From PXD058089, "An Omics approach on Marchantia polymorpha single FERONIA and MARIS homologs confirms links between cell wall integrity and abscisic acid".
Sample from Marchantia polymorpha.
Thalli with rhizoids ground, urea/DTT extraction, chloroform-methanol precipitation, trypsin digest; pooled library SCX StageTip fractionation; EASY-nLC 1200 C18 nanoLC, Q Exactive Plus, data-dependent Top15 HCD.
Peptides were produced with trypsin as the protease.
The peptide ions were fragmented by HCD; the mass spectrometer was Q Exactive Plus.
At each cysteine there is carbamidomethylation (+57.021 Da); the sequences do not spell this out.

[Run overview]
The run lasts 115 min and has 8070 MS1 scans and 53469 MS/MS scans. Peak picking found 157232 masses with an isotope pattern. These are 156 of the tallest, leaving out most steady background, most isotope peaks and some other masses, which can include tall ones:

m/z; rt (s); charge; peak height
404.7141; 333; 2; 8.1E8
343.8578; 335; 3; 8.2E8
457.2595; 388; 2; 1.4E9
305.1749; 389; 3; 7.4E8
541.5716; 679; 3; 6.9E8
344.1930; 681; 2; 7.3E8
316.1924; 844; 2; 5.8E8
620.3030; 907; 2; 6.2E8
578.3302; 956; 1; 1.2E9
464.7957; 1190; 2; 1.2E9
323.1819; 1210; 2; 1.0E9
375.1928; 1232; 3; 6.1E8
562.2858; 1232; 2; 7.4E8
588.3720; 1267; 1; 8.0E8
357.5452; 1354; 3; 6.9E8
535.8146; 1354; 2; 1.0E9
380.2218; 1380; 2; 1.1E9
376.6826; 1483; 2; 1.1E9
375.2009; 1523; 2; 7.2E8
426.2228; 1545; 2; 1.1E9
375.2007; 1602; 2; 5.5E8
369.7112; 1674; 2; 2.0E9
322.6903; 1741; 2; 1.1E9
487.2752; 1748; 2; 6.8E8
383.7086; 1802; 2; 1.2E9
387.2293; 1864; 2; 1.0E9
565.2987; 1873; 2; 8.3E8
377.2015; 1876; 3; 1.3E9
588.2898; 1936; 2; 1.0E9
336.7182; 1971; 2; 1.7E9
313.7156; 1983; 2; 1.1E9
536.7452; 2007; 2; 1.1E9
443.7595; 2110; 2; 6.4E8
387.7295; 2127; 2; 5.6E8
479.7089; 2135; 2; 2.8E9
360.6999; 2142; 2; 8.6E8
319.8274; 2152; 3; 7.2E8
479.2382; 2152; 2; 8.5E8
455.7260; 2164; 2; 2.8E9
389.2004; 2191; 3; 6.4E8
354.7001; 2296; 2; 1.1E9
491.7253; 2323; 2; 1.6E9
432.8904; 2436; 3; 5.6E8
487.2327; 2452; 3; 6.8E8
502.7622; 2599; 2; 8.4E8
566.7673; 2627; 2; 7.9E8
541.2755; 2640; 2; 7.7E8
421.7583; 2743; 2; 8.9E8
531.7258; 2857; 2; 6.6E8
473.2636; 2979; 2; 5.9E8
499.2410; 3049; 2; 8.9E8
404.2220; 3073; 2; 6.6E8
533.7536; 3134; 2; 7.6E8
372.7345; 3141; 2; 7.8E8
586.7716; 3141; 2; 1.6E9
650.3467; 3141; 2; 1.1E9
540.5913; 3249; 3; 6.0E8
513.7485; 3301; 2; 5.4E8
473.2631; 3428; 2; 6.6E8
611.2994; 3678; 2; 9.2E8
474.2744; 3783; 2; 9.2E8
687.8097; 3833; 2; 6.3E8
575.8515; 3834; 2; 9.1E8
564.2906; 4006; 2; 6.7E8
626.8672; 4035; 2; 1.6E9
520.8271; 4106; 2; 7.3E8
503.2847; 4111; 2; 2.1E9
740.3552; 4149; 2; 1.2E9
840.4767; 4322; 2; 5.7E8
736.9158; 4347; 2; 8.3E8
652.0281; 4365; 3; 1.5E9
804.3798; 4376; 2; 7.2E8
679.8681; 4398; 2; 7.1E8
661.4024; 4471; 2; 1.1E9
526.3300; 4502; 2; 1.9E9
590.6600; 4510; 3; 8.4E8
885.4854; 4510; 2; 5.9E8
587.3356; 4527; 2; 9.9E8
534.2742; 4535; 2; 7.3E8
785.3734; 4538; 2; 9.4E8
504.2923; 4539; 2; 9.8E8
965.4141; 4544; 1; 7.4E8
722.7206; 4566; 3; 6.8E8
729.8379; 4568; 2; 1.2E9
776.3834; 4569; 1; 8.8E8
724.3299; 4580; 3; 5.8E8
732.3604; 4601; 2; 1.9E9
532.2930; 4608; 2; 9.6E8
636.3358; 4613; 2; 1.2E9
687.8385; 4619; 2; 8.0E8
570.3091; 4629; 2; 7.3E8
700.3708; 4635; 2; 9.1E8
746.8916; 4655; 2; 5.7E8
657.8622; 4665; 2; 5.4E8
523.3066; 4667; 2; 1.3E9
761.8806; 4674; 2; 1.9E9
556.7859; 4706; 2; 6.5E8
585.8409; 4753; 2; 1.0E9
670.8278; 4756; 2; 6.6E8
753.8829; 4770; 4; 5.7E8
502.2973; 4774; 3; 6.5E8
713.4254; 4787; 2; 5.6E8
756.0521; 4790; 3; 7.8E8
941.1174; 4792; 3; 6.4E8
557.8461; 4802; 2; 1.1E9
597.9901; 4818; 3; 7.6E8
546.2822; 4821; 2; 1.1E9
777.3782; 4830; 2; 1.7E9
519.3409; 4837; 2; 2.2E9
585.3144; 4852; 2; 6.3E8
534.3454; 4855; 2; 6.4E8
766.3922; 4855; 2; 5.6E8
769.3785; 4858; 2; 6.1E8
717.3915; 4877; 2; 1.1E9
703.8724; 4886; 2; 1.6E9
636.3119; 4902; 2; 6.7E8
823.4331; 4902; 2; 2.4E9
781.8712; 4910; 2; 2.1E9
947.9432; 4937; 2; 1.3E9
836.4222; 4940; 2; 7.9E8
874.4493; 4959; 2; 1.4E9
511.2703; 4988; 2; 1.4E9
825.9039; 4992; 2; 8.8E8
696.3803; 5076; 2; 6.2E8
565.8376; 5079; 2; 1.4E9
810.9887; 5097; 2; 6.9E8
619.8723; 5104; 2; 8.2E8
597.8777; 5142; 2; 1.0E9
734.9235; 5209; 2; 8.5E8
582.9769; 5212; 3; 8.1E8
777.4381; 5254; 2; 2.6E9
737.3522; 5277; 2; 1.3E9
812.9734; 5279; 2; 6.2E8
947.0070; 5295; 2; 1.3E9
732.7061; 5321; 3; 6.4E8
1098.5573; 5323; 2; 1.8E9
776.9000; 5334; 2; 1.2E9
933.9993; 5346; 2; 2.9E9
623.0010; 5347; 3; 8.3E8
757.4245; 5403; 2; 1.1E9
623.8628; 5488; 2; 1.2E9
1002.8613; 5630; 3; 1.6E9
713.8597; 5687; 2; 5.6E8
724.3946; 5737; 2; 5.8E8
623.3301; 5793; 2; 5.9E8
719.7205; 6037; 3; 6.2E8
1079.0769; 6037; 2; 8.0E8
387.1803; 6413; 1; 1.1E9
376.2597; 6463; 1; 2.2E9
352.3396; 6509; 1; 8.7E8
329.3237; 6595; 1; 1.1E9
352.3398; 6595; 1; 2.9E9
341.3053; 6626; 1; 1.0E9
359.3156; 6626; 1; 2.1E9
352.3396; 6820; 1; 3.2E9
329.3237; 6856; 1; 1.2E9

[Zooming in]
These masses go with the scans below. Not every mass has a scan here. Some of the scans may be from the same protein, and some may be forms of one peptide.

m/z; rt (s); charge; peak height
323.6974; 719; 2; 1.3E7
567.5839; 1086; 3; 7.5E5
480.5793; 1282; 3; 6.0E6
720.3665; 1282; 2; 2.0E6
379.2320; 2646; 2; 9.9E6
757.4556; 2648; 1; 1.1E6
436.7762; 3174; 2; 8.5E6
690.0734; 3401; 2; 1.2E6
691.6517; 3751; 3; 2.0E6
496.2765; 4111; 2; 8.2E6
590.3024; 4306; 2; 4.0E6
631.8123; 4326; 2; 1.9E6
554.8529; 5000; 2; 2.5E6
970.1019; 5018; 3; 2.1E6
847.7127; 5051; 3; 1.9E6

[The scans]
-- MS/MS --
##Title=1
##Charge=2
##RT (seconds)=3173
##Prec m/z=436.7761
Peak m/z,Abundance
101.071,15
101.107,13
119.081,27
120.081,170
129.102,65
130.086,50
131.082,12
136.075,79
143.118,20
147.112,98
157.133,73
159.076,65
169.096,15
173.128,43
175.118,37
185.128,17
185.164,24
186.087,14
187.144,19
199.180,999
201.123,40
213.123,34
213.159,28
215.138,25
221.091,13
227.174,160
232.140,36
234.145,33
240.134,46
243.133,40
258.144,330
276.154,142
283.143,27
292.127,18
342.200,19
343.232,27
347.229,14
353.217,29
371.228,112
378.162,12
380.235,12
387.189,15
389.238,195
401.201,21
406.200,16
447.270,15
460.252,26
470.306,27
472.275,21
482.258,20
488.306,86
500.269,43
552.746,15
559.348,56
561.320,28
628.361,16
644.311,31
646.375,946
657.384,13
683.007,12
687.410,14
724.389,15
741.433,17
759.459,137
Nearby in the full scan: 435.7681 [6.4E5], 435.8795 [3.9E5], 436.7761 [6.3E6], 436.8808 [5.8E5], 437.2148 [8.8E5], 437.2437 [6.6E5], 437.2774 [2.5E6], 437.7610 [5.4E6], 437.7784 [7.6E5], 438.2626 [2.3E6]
Interpreted peaks: 147.112 = y1 +K, 276.154 = y2 +E, 389.238 = y3 +L, 488.306 = y4 +V, 559.348 = y5 +A, 646.375 = y6 +S, 759.459 = y7 +I, 380.235 = y7++, 227.174 = b2 +LI, 129.102 = y1-H2O, 130.086 = y1-NH3, 258.144 = y2-H2O, 371.228 = y3-H2O, 628.361 = y6-H2O, 199.180 = a2, 131.082 = internal SA-CO, 159.076 = internal SA, 173.128 = internal IS-CO, 185.164 = internal VL-CO, 201.123 = internal IS, 213.159 = internal VL, 215.138 = internal LE-CO, 243.133 = internal LE, 342.200 = internal VLE, 101.107 = imm K
Sequence: LISAVLEK, 0.99

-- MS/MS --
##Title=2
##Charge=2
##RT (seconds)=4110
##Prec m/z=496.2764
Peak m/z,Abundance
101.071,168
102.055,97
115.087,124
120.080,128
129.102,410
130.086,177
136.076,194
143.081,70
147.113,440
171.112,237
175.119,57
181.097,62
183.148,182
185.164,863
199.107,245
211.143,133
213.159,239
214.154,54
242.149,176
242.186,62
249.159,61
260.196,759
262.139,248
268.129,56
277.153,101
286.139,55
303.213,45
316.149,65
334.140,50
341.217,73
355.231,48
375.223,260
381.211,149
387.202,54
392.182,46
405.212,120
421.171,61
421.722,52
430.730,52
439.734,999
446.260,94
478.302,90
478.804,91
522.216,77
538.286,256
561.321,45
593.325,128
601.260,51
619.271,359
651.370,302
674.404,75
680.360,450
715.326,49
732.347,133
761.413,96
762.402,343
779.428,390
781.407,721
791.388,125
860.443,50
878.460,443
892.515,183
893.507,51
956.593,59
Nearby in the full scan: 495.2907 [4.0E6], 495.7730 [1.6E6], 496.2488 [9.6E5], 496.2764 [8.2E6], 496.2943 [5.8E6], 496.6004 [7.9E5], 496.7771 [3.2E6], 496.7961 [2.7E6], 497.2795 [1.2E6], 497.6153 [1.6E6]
Interpreted peaks: 147.113 = y1 +K, 260.196 = y2 +L, 375.223 = y3 +D, 446.260 = y4 +A, 593.325 = y5 +F, 680.360 = y6 +S, 781.407 = y7 +T, 878.460 = y8 +P, 439.734 = y8++, 211.143 = b2 +IP, 732.347 = b7, 129.102 = y1-H2O, 130.086 = y1-NH3, 242.186 = y2-H2O, 860.443 = y8-H2O, 430.730 = y8-H2O++, 381.211 = b4-H2O, 183.148 = a2, 171.112 = internal PT-CO, 181.097 = internal PT-H2O, 199.107 = internal PT, 268.129 = internal PTS-H2O, 286.139 = internal PTS, 334.140 = internal FAD, 421.171 = internal SFAD, 619.271 = internal PTSFAD, 120.080 = imm F
Sequence: IPTSFADLK, 0.99

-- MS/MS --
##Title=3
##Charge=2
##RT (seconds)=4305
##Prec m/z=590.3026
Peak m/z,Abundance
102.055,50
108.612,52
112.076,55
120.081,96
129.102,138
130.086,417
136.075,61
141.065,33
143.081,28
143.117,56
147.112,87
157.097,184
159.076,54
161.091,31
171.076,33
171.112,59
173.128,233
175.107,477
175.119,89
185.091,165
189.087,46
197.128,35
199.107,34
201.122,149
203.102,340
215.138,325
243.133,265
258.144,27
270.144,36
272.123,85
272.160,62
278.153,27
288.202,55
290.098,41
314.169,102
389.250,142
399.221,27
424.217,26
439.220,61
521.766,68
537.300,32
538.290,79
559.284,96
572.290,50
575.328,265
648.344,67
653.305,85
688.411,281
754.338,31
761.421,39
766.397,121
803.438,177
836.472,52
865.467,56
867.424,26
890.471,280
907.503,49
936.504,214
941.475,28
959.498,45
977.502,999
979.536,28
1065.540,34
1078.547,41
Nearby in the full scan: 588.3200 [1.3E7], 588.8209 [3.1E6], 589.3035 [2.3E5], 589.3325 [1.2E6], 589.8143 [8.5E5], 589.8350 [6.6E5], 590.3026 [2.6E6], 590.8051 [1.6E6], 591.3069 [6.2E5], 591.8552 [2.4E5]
Interpreted peaks: 175.119 = y1 +R, 288.202 = y2 +L, 389.250 = y3 +T, 575.328 = y4 +W, 688.411 = y5 +L, 803.438 = y6 +D, 890.471 = y7 +S, 977.502 = y8 +S, 1078.547 = y9 +T, 203.102 = b2 +TT, 959.498 = y8-H2O, 185.091 = b2-H2O, 272.123 = b3-H2O, 175.107 = a2, 161.091 = internal TS-CO, 171.076 = internal TS-H2O, 189.087 = internal TS, 197.128 = internal TL-H2O, 215.138 = internal TL, 290.098 = internal SSD
Sequence: TTSSDLWTLR, 0.99

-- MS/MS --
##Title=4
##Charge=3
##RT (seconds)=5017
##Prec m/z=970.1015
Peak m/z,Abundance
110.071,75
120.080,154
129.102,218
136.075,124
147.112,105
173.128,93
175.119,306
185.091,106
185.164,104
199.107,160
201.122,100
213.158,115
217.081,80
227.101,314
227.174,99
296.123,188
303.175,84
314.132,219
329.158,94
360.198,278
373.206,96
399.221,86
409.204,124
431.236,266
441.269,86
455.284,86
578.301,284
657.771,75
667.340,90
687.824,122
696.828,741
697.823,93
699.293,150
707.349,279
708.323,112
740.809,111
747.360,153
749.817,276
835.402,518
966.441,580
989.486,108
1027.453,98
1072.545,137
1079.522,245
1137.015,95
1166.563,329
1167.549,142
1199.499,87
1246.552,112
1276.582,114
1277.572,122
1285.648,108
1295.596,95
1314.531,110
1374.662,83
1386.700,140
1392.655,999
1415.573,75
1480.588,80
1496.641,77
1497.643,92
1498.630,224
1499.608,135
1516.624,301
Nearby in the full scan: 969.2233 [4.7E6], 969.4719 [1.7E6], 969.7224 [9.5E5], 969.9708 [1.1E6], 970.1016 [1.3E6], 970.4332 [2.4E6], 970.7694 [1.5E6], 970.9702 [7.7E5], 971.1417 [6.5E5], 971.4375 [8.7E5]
Interpreted peaks: 175.119 = y1 +R, 303.175 = y2 +Q, 360.198 = y3 +G, 431.236 = y4 +A, 578.301 = y5 +F, 707.349 = y6 +E, 835.402 = y7 +Q, 966.441 = y8 +M, 1079.522 = y9 +L, 1166.563 = y10 +S, 1295.596 = y11 +E, 1392.655 = y12 +P, 696.828 = y12++, 747.360 = y13++ +T, 201.122 = b2 +LS, 667.340 = b6, 1027.453 = b10, 1199.499 = b12 +GD, 1314.531 = b13 +D, 657.771 = b13++, 1415.573 = b14 +T, 1516.624 = b15 +T, 409.204 = y7-H2O++, 1277.572 = y11-H2O, 1374.662 = y12-H2O, 687.824 = y12-H2O++, 699.293 = b14-H2O++, 1498.630 = b15-H2O, 749.817 = b15-H2O++, 173.128 = a2, 199.107 = internal TP, 217.081 = internal SE, 227.101 = internal PE, 296.123 = internal PES-H2O, 314.132 = internal PES, 110.071 = imm H, 120.080 = imm F
Sequence: LSTVHEGSSEGDDTTPESLMQEFAGQR, 0.99

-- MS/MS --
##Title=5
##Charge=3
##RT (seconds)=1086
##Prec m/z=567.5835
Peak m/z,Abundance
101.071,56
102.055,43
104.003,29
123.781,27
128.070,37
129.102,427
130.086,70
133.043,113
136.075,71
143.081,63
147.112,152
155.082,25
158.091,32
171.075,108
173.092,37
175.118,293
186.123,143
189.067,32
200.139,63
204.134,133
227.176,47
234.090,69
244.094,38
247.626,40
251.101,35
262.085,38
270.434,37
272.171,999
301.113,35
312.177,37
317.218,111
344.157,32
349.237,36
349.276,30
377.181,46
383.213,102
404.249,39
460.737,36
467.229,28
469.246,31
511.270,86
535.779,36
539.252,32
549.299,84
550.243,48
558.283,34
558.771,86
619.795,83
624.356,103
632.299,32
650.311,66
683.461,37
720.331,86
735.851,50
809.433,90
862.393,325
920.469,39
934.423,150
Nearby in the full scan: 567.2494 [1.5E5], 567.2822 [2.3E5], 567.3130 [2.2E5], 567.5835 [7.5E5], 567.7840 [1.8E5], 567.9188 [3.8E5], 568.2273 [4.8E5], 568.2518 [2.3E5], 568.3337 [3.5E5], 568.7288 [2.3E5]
Interpreted peaks: 175.118 = y1 +R, 312.177 = y2 +H, 383.213 = y3 +A, 511.270 = y4 +Q, 624.356 = y5 +L, 809.433 = y7 +GQ, 469.246 = y8++ +Q, 619.795 = y11++ +GED, 720.331 = y13++ +SN, 262.085 = b2 +CT, 158.091 = y1-NH3, 247.626 = y4-NH3++, 920.469 = y8-NH3, 460.737 = y8-NH3++, 133.043 = a1, 234.090 = a2, 301.113 = internal NGE, 101.071 = imm Q, 102.055 = imm E
Sequence: CTSNGEDQGQLQAHR, 0.99

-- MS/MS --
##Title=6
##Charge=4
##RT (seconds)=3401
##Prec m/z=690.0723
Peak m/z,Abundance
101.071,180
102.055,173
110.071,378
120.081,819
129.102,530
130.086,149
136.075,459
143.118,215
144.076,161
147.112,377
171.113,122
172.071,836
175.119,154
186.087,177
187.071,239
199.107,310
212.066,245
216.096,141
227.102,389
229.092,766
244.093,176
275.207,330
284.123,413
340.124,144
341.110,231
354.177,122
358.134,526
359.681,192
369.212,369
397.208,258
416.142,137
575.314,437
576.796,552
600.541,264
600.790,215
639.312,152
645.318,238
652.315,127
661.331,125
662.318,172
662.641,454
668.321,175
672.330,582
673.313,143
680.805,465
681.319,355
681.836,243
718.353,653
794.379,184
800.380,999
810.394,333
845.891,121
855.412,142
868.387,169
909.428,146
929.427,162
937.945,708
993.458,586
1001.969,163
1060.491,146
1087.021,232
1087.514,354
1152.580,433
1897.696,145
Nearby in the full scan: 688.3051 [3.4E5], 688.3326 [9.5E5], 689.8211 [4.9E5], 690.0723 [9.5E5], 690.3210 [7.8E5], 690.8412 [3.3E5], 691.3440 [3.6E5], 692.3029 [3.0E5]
Interpreted peaks: 147.112 = y1 +K, 718.353 = y6, 359.681 = y6++, 855.412 = y7 +H, 1152.580 = y10 +PSL, 576.796 = y10++, 645.318 = y11++ +H, 909.428 = y16++, 937.945 = y17++ +G, 1001.969 = y18++ +Q, 668.321 = y18+++, 1087.021 = y20++ +GI, 800.380 = y22+++ +PE, 172.071 = b2 +NG, 229.092 = b3 +G, 358.134 = b4 +E, 129.102 = y1-H2O, 130.086 = y1-NH3, 929.427 = y17-NH3++, 993.458 = y18-NH3++, 212.066 = b3-NH3, 340.124 = b4-H2O, 341.110 = b4-NH3, 144.076 = a2, 143.118 = internal GI-CO, 171.113 = internal GI, 186.087 = internal QG, 187.071 = internal GE, 199.107 = internal EP-CO, 227.102 = internal EP, 244.093 = internal GGE, 284.123 = internal GEP, 354.177 = internal PQQ, 397.208 = internal PEGI, 101.071 = imm Q, 102.055 = imm E, 110.071 = imm H, 1087.514 = y20++ isotope
Sequence: NGGEPEGIQGGNDLEHPSLHPQQMSK picked at isotope +1, 0.90

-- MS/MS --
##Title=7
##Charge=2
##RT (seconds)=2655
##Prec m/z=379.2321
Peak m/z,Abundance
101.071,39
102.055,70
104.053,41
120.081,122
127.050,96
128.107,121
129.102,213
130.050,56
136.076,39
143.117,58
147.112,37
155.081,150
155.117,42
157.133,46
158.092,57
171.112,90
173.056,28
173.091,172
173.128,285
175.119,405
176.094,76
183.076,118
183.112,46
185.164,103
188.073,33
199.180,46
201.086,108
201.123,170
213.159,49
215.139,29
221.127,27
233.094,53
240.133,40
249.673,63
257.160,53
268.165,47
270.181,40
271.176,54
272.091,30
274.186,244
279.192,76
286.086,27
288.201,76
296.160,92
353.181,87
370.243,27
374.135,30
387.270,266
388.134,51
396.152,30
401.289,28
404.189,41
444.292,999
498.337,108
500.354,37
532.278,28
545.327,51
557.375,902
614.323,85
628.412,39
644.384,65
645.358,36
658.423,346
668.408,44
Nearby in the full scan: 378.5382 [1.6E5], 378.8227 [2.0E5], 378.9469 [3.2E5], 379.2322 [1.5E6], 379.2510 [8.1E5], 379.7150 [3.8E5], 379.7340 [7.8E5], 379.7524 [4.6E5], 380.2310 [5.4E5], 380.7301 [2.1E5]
Interpreted peaks: 175.119 = y1 +R, 274.186 = y2 +V, 387.270 = y3 +L, 444.292 = y4 +G, 557.375 = y5 +L, 279.192 = y5++, 628.412 = y6 +A, 201.086 = b2 +EA, 158.092 = y1-NH3, 257.160 = y2-NH3, 370.243 = y3-NH3, 183.076 = b2-H2O, 296.160 = b3-H2O, 353.181 = b4-H2O, 102.055 = a1, 173.091 = a2, 143.117 = internal LG-CO, 171.112 = internal LG, 185.164 = internal LV-CO, 213.159 = internal LV, 270.181 = internal GLV
Sequence: EALGLVR, 0.99

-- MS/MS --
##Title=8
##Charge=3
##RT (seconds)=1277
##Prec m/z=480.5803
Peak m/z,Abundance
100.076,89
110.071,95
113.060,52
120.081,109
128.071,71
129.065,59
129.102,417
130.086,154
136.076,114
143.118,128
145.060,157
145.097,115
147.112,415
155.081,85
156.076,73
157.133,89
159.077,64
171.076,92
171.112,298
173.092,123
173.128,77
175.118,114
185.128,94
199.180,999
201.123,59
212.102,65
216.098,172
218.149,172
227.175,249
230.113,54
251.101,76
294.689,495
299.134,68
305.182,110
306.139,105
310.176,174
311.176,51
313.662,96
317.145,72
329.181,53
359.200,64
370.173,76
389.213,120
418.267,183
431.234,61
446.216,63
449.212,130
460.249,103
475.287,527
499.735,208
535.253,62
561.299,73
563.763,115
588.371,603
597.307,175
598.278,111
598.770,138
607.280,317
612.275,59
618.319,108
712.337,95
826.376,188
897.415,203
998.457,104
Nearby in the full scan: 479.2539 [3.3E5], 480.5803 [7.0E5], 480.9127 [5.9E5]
Interpreted peaks: 147.112 = y1 +K, 218.149 = y2 +A, 389.213 = y4 +GN, 460.249 = y5 +A, 597.307 = y6 +H, 712.337 = y7 +D, 826.376 = y8 +N, 897.415 = y9 +A, 449.212 = y9++, 998.457 = y10 +T, 499.735 = y10++, 535.253 = y11++ +A, 563.763 = y12++ +G, 607.280 = y13++ +S, 227.175 = b2 +LL, 129.102 = y1-H2O, 130.086 = y1-NH3, 201.123 = y2-NH3, 598.278 = y13-H2O++, 598.770 = y13-NH3++, 199.180 = a2, 129.065 = internal GA, 145.060 = internal SG, 145.097 = internal AT-CO, 155.081 = internal AT-H2O, 173.092 = internal AT, 212.102 = internal GAT-H2O, 216.098 = internal SGA, 230.113 = internal GAT, 317.145 = internal SGAT, 329.181 = internal LSGA, 110.071 = imm H
Sequence: LLSGATANDHAGNAK, 0.99

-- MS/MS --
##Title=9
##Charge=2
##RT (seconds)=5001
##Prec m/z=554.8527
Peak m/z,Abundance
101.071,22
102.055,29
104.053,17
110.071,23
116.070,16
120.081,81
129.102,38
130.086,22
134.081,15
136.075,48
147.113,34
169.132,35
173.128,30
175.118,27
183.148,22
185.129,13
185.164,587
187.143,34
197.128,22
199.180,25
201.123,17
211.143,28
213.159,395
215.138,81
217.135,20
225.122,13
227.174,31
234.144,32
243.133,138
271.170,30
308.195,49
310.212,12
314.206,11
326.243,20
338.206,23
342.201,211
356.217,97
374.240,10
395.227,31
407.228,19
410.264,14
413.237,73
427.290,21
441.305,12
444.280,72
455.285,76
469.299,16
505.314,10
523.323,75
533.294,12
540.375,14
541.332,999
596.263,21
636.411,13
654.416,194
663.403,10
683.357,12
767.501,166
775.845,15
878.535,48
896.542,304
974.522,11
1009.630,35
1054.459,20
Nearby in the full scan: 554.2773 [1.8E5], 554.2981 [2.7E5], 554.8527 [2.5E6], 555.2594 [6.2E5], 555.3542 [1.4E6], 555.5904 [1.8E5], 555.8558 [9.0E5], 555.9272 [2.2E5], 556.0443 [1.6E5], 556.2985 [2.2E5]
Interpreted peaks: 147.113 = y1 +K, 234.144 = y2 +S, 444.280 = y4 +PL, 541.332 = y5 +P, 271.170 = y5++, 654.416 = y6 +L, 767.501 = y7 +L, 896.542 = y8 +E, 1009.630 = y9 +L, 505.314 = y9++, 213.159 = b2 +VL, 342.201 = b3 +E, 455.285 = b4 +L, 129.102 = y1-H2O, 130.086 = y1-NH3, 523.323 = y5-H2O, 636.411 = y6-H2O, 878.535 = y8-H2O, 185.164 = a2, 314.206 = a3, 427.290 = a4, 173.128 = internal LS-CO, 183.148 = internal LP-CO, 199.180 = internal LL-CO, 201.123 = internal LS, 211.143 = internal LP, 215.138 = internal LE-CO, 225.122 = internal LE-H2O, 227.174 = internal LL, 243.133 = internal LE, 308.195 = internal LPP, 338.206 = internal LEL-H2O, 356.217 = internal LEL, 395.227 = internal PPLS, 469.299 = internal LELL, 102.055 = imm E
Sequence: VLELLPPLSK, 0.99

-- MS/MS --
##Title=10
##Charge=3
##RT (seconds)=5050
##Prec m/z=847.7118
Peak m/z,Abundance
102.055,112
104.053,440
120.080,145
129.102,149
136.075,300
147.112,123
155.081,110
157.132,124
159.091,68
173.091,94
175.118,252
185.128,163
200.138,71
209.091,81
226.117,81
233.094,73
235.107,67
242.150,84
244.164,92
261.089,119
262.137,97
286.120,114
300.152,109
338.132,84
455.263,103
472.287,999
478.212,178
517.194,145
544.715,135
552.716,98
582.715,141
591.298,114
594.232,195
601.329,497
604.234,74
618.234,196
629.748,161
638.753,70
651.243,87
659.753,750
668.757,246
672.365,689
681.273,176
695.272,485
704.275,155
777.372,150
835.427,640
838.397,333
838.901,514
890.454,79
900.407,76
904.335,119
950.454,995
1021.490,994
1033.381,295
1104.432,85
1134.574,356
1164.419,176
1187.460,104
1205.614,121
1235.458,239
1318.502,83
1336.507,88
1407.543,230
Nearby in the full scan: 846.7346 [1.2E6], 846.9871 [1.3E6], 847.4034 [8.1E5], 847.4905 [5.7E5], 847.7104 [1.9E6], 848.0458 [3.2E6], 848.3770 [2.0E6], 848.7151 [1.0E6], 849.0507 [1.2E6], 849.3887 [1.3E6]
Interpreted peaks: 175.118 = y1 +R, 472.287 = y4 +PLS, 601.329 = y5 +E, 672.365 = y6 +A, 835.427 = y7 +Y, 950.454 = y8 +D, 1021.490 = y9 +A, 1134.574 = y10 +L, 1205.614 = y11 +A, 261.089 = b2 +ME, 904.335 = b7, 1033.381 = b8 +E, 517.194 = b8++, 1164.419 = b9 +M, 582.715 = b9++, 1235.458 = b10 +A, 618.234 = b10++, 1336.507 = b11 +T, 668.757 = b11++, 1407.543 = b12 +A, 704.275 = b12++, 455.263 = y4-NH3, 1318.502 = b11-H2O, 659.753 = b11-H2O++, 695.272 = b12-H2O++, 233.094 = a2, 155.081 = internal AT-H2O, 157.132 = internal AL-CO, 173.091 = internal AT, 185.128 = internal AL, 235.107 = internal YA, 300.152 = internal LAD, 102.055 = imm E, 104.053 = imm M, 136.075 = imm Y
Sequence: MEENREDEMATALADYAEPLSR, 0.99

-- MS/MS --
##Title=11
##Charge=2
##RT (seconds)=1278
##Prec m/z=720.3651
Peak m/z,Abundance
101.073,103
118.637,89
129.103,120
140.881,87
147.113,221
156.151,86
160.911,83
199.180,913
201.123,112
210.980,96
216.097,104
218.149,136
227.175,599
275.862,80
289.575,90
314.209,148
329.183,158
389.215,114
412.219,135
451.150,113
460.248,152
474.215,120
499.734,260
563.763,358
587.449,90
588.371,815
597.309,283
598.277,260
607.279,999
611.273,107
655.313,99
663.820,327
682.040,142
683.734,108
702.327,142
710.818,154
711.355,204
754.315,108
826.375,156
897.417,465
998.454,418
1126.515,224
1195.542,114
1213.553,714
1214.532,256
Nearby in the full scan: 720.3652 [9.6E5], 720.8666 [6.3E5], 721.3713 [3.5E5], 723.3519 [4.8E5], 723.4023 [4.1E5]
Same neutral mass as scan 8, in a different charge state and at about the same time. Recurring here: scan 8's y5, y6, y8, y9, y10, y10++, y12++ and y13++.
Interpreted peaks: 147.113 = y1 +K, 218.149 = y2 +A, 389.215 = y4 +GN, 460.248 = y5 +A, 597.309 = y6 +H, 826.375 = y8 +ND, 897.417 = y9 +A, 998.454 = y10 +T, 499.734 = y10++, 1126.515 = y12 +GA, 563.763 = y12++, 1213.553 = y13 +S, 607.279 = y13++, 663.820 = y14++ +L, 227.175 = b2 +LL, 314.209 = b3 +S, 129.103 = y1-H2O, 201.123 = y2-NH3, 1195.542 = y13-H2O, 598.277 = y13-H2O++, 655.313 = y14-NH3++, 199.180 = a2, 711.355 = prec-H2O++, 216.097 = internal SGA, 329.183 = internal LSGA
Sequence: LLSGATANDHAGNAK, 0.99

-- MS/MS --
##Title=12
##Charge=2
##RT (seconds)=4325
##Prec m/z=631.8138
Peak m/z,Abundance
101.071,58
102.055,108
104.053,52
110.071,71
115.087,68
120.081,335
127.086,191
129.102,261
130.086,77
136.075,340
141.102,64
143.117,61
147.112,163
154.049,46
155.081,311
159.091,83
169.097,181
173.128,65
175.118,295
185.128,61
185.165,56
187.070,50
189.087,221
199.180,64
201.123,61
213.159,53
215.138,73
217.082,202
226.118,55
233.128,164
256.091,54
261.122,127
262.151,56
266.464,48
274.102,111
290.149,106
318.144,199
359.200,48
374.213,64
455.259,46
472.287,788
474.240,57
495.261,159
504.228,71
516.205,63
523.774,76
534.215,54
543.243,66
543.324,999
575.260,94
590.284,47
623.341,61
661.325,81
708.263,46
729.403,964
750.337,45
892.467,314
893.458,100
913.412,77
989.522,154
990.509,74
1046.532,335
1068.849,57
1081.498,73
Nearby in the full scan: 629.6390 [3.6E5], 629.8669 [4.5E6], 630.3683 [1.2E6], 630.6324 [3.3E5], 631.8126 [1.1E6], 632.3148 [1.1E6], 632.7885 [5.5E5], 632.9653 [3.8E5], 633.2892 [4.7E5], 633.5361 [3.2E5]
Interpreted peaks: 175.118 = y1 +R, 262.151 = y2 +S, 472.287 = y4 +PL, 543.324 = y5 +A, 729.403 = y6 +W, 892.467 = y7 +Y, 989.522 = y8 +P, 495.261 = y8++, 1046.532 = y9 +G, 523.774 = y9++, 217.082 = b2 +SE, 274.102 = b3 +G, 534.215 = b5 +PY, 455.259 = y4-NH3, 256.091 = b3-H2O, 516.205 = b5-H2O, 189.087 = a2, 127.086 = internal GP-CO, 141.102 = internal AP-CO, 155.081 = internal GP, 169.097 = internal AP, 173.128 = internal LS-CO, 187.070 = internal EG, 201.123 = internal LS, 233.128 = internal PY-CO, 261.122 = internal PY, 318.144 = internal GPY, 102.055 = imm E, 136.075 = imm Y, 159.091 = imm W
Sequence: SEGPYWAPLSR, 0.99

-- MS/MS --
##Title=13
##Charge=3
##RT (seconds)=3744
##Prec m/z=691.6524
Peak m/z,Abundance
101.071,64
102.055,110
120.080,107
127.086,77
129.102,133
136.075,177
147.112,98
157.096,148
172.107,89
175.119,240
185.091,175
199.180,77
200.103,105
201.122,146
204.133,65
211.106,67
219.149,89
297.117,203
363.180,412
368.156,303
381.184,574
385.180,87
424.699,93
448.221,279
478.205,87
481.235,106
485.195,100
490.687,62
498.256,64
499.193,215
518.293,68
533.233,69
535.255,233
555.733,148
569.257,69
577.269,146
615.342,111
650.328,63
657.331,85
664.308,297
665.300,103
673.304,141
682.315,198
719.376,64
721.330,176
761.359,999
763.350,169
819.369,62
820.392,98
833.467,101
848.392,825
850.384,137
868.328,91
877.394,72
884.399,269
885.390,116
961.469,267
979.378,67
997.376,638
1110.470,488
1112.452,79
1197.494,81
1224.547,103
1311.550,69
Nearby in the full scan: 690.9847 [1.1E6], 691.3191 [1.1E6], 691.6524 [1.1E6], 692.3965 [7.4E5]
Interpreted peaks: 175.119 = y1 +R, 363.180 = y3 +GM, 478.205 = y4 +D, 577.269 = y5 +V, 664.308 = y6 +S, 761.359 = y7 +P, 381.184 = y7++, 848.392 = y8 +S, 424.699 = y8++, 961.469 = y9 +L, 481.235 = y9++, 868.328 = b9, 997.376 = b10 +E, 499.193 = b10++, 1110.470 = b11 +I, 555.733 = b11++, 979.378 = b10-H2O, 127.086 = a2, 157.096 = internal PS-CO, 185.091 = internal PS, 201.122 = internal LS, 102.055 = imm E
Sequence: GPSESHSDAEILSPSVDGMR picked at isotope +2, 0.99

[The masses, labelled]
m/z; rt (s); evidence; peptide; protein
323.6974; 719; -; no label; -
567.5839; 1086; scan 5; CTSNGEDQGQLQAHR; RNA polymerase II-associated protein 1 C-terminal domain-containing protein (A0A176W568)
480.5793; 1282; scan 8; LLSGATANDHAGNAK; RNA polymerase II-associated protein 1 C-terminal domain-containing protein (A0A176W568)
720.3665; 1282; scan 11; LLSGATANDHAGNAK; RNA polymerase II-associated protein 1 C-terminal domain-containing protein (A0A176W568)
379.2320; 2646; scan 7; EALGLVR; RNA polymerase II-associated protein 1 C-terminal domain-containing protein (A0A176W568)
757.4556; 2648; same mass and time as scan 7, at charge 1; EALGLVR; RNA polymerase II-associated protein 1 C-terminal domain-containing protein (A0A176W568)
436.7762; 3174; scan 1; LISAVLEK; RNA polymerase II-associated protein 1 C-terminal domain-containing protein (A0A176W568)
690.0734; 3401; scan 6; NGGEPEGIQGGNDLEHPSLHPQQMSK picked at isotope +1; RNA polymerase II-associated protein 1 C-terminal domain-containing protein (A0A176W568)
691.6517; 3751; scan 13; GPSESHSDAEILSPSVDGMR picked at isotope +2; RNA polymerase II-associated protein 1 C-terminal domain-containing protein (A0A176W568)
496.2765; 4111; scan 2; IPTSFADLK; RNA polymerase II-associated protein 1 C-terminal domain-containing protein (A0A176W568)
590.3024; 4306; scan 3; TTSSDLWTLR; RNA polymerase II-associated protein 1 C-terminal domain-containing protein (A0A176W568)
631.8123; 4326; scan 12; SEGPYWAPLSR; RNA polymerase II-associated protein 1 C-terminal domain-containing protein (A0A176W568)
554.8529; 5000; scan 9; VLELLPPLSK; RNA polymerase II-associated protein 1 C-terminal domain-containing protein (A0A176W568)
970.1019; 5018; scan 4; LSTVHEGSSEGDDTTPESLMQEFAGQR; RNA polymerase II-associated protein 1 C-terminal domain-containing protein (A0A176W568)
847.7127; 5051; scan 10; MEENREDEMATALADYAEPLSR; RNA polymerase II-associated protein 1 C-terminal domain-containing protein (A0A176W568)

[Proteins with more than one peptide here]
- Scans 1, 2, 3, 4, 5, 6, 7, 8, 9, 10, 11, 12 and 13: 12 peptides of RNA polymerase II-associated protein 1 C-terminal domain-containing protein (AXG93_2515s1080, A0A176W568). These scans cover residues 69-79, 86-107, 369-388, 433-442, 509-515, 528-535, 546-554, 1263-1288, 1327-1353, 1465-1479, 1555-1564 and 1654-1668 of its 1699 residues.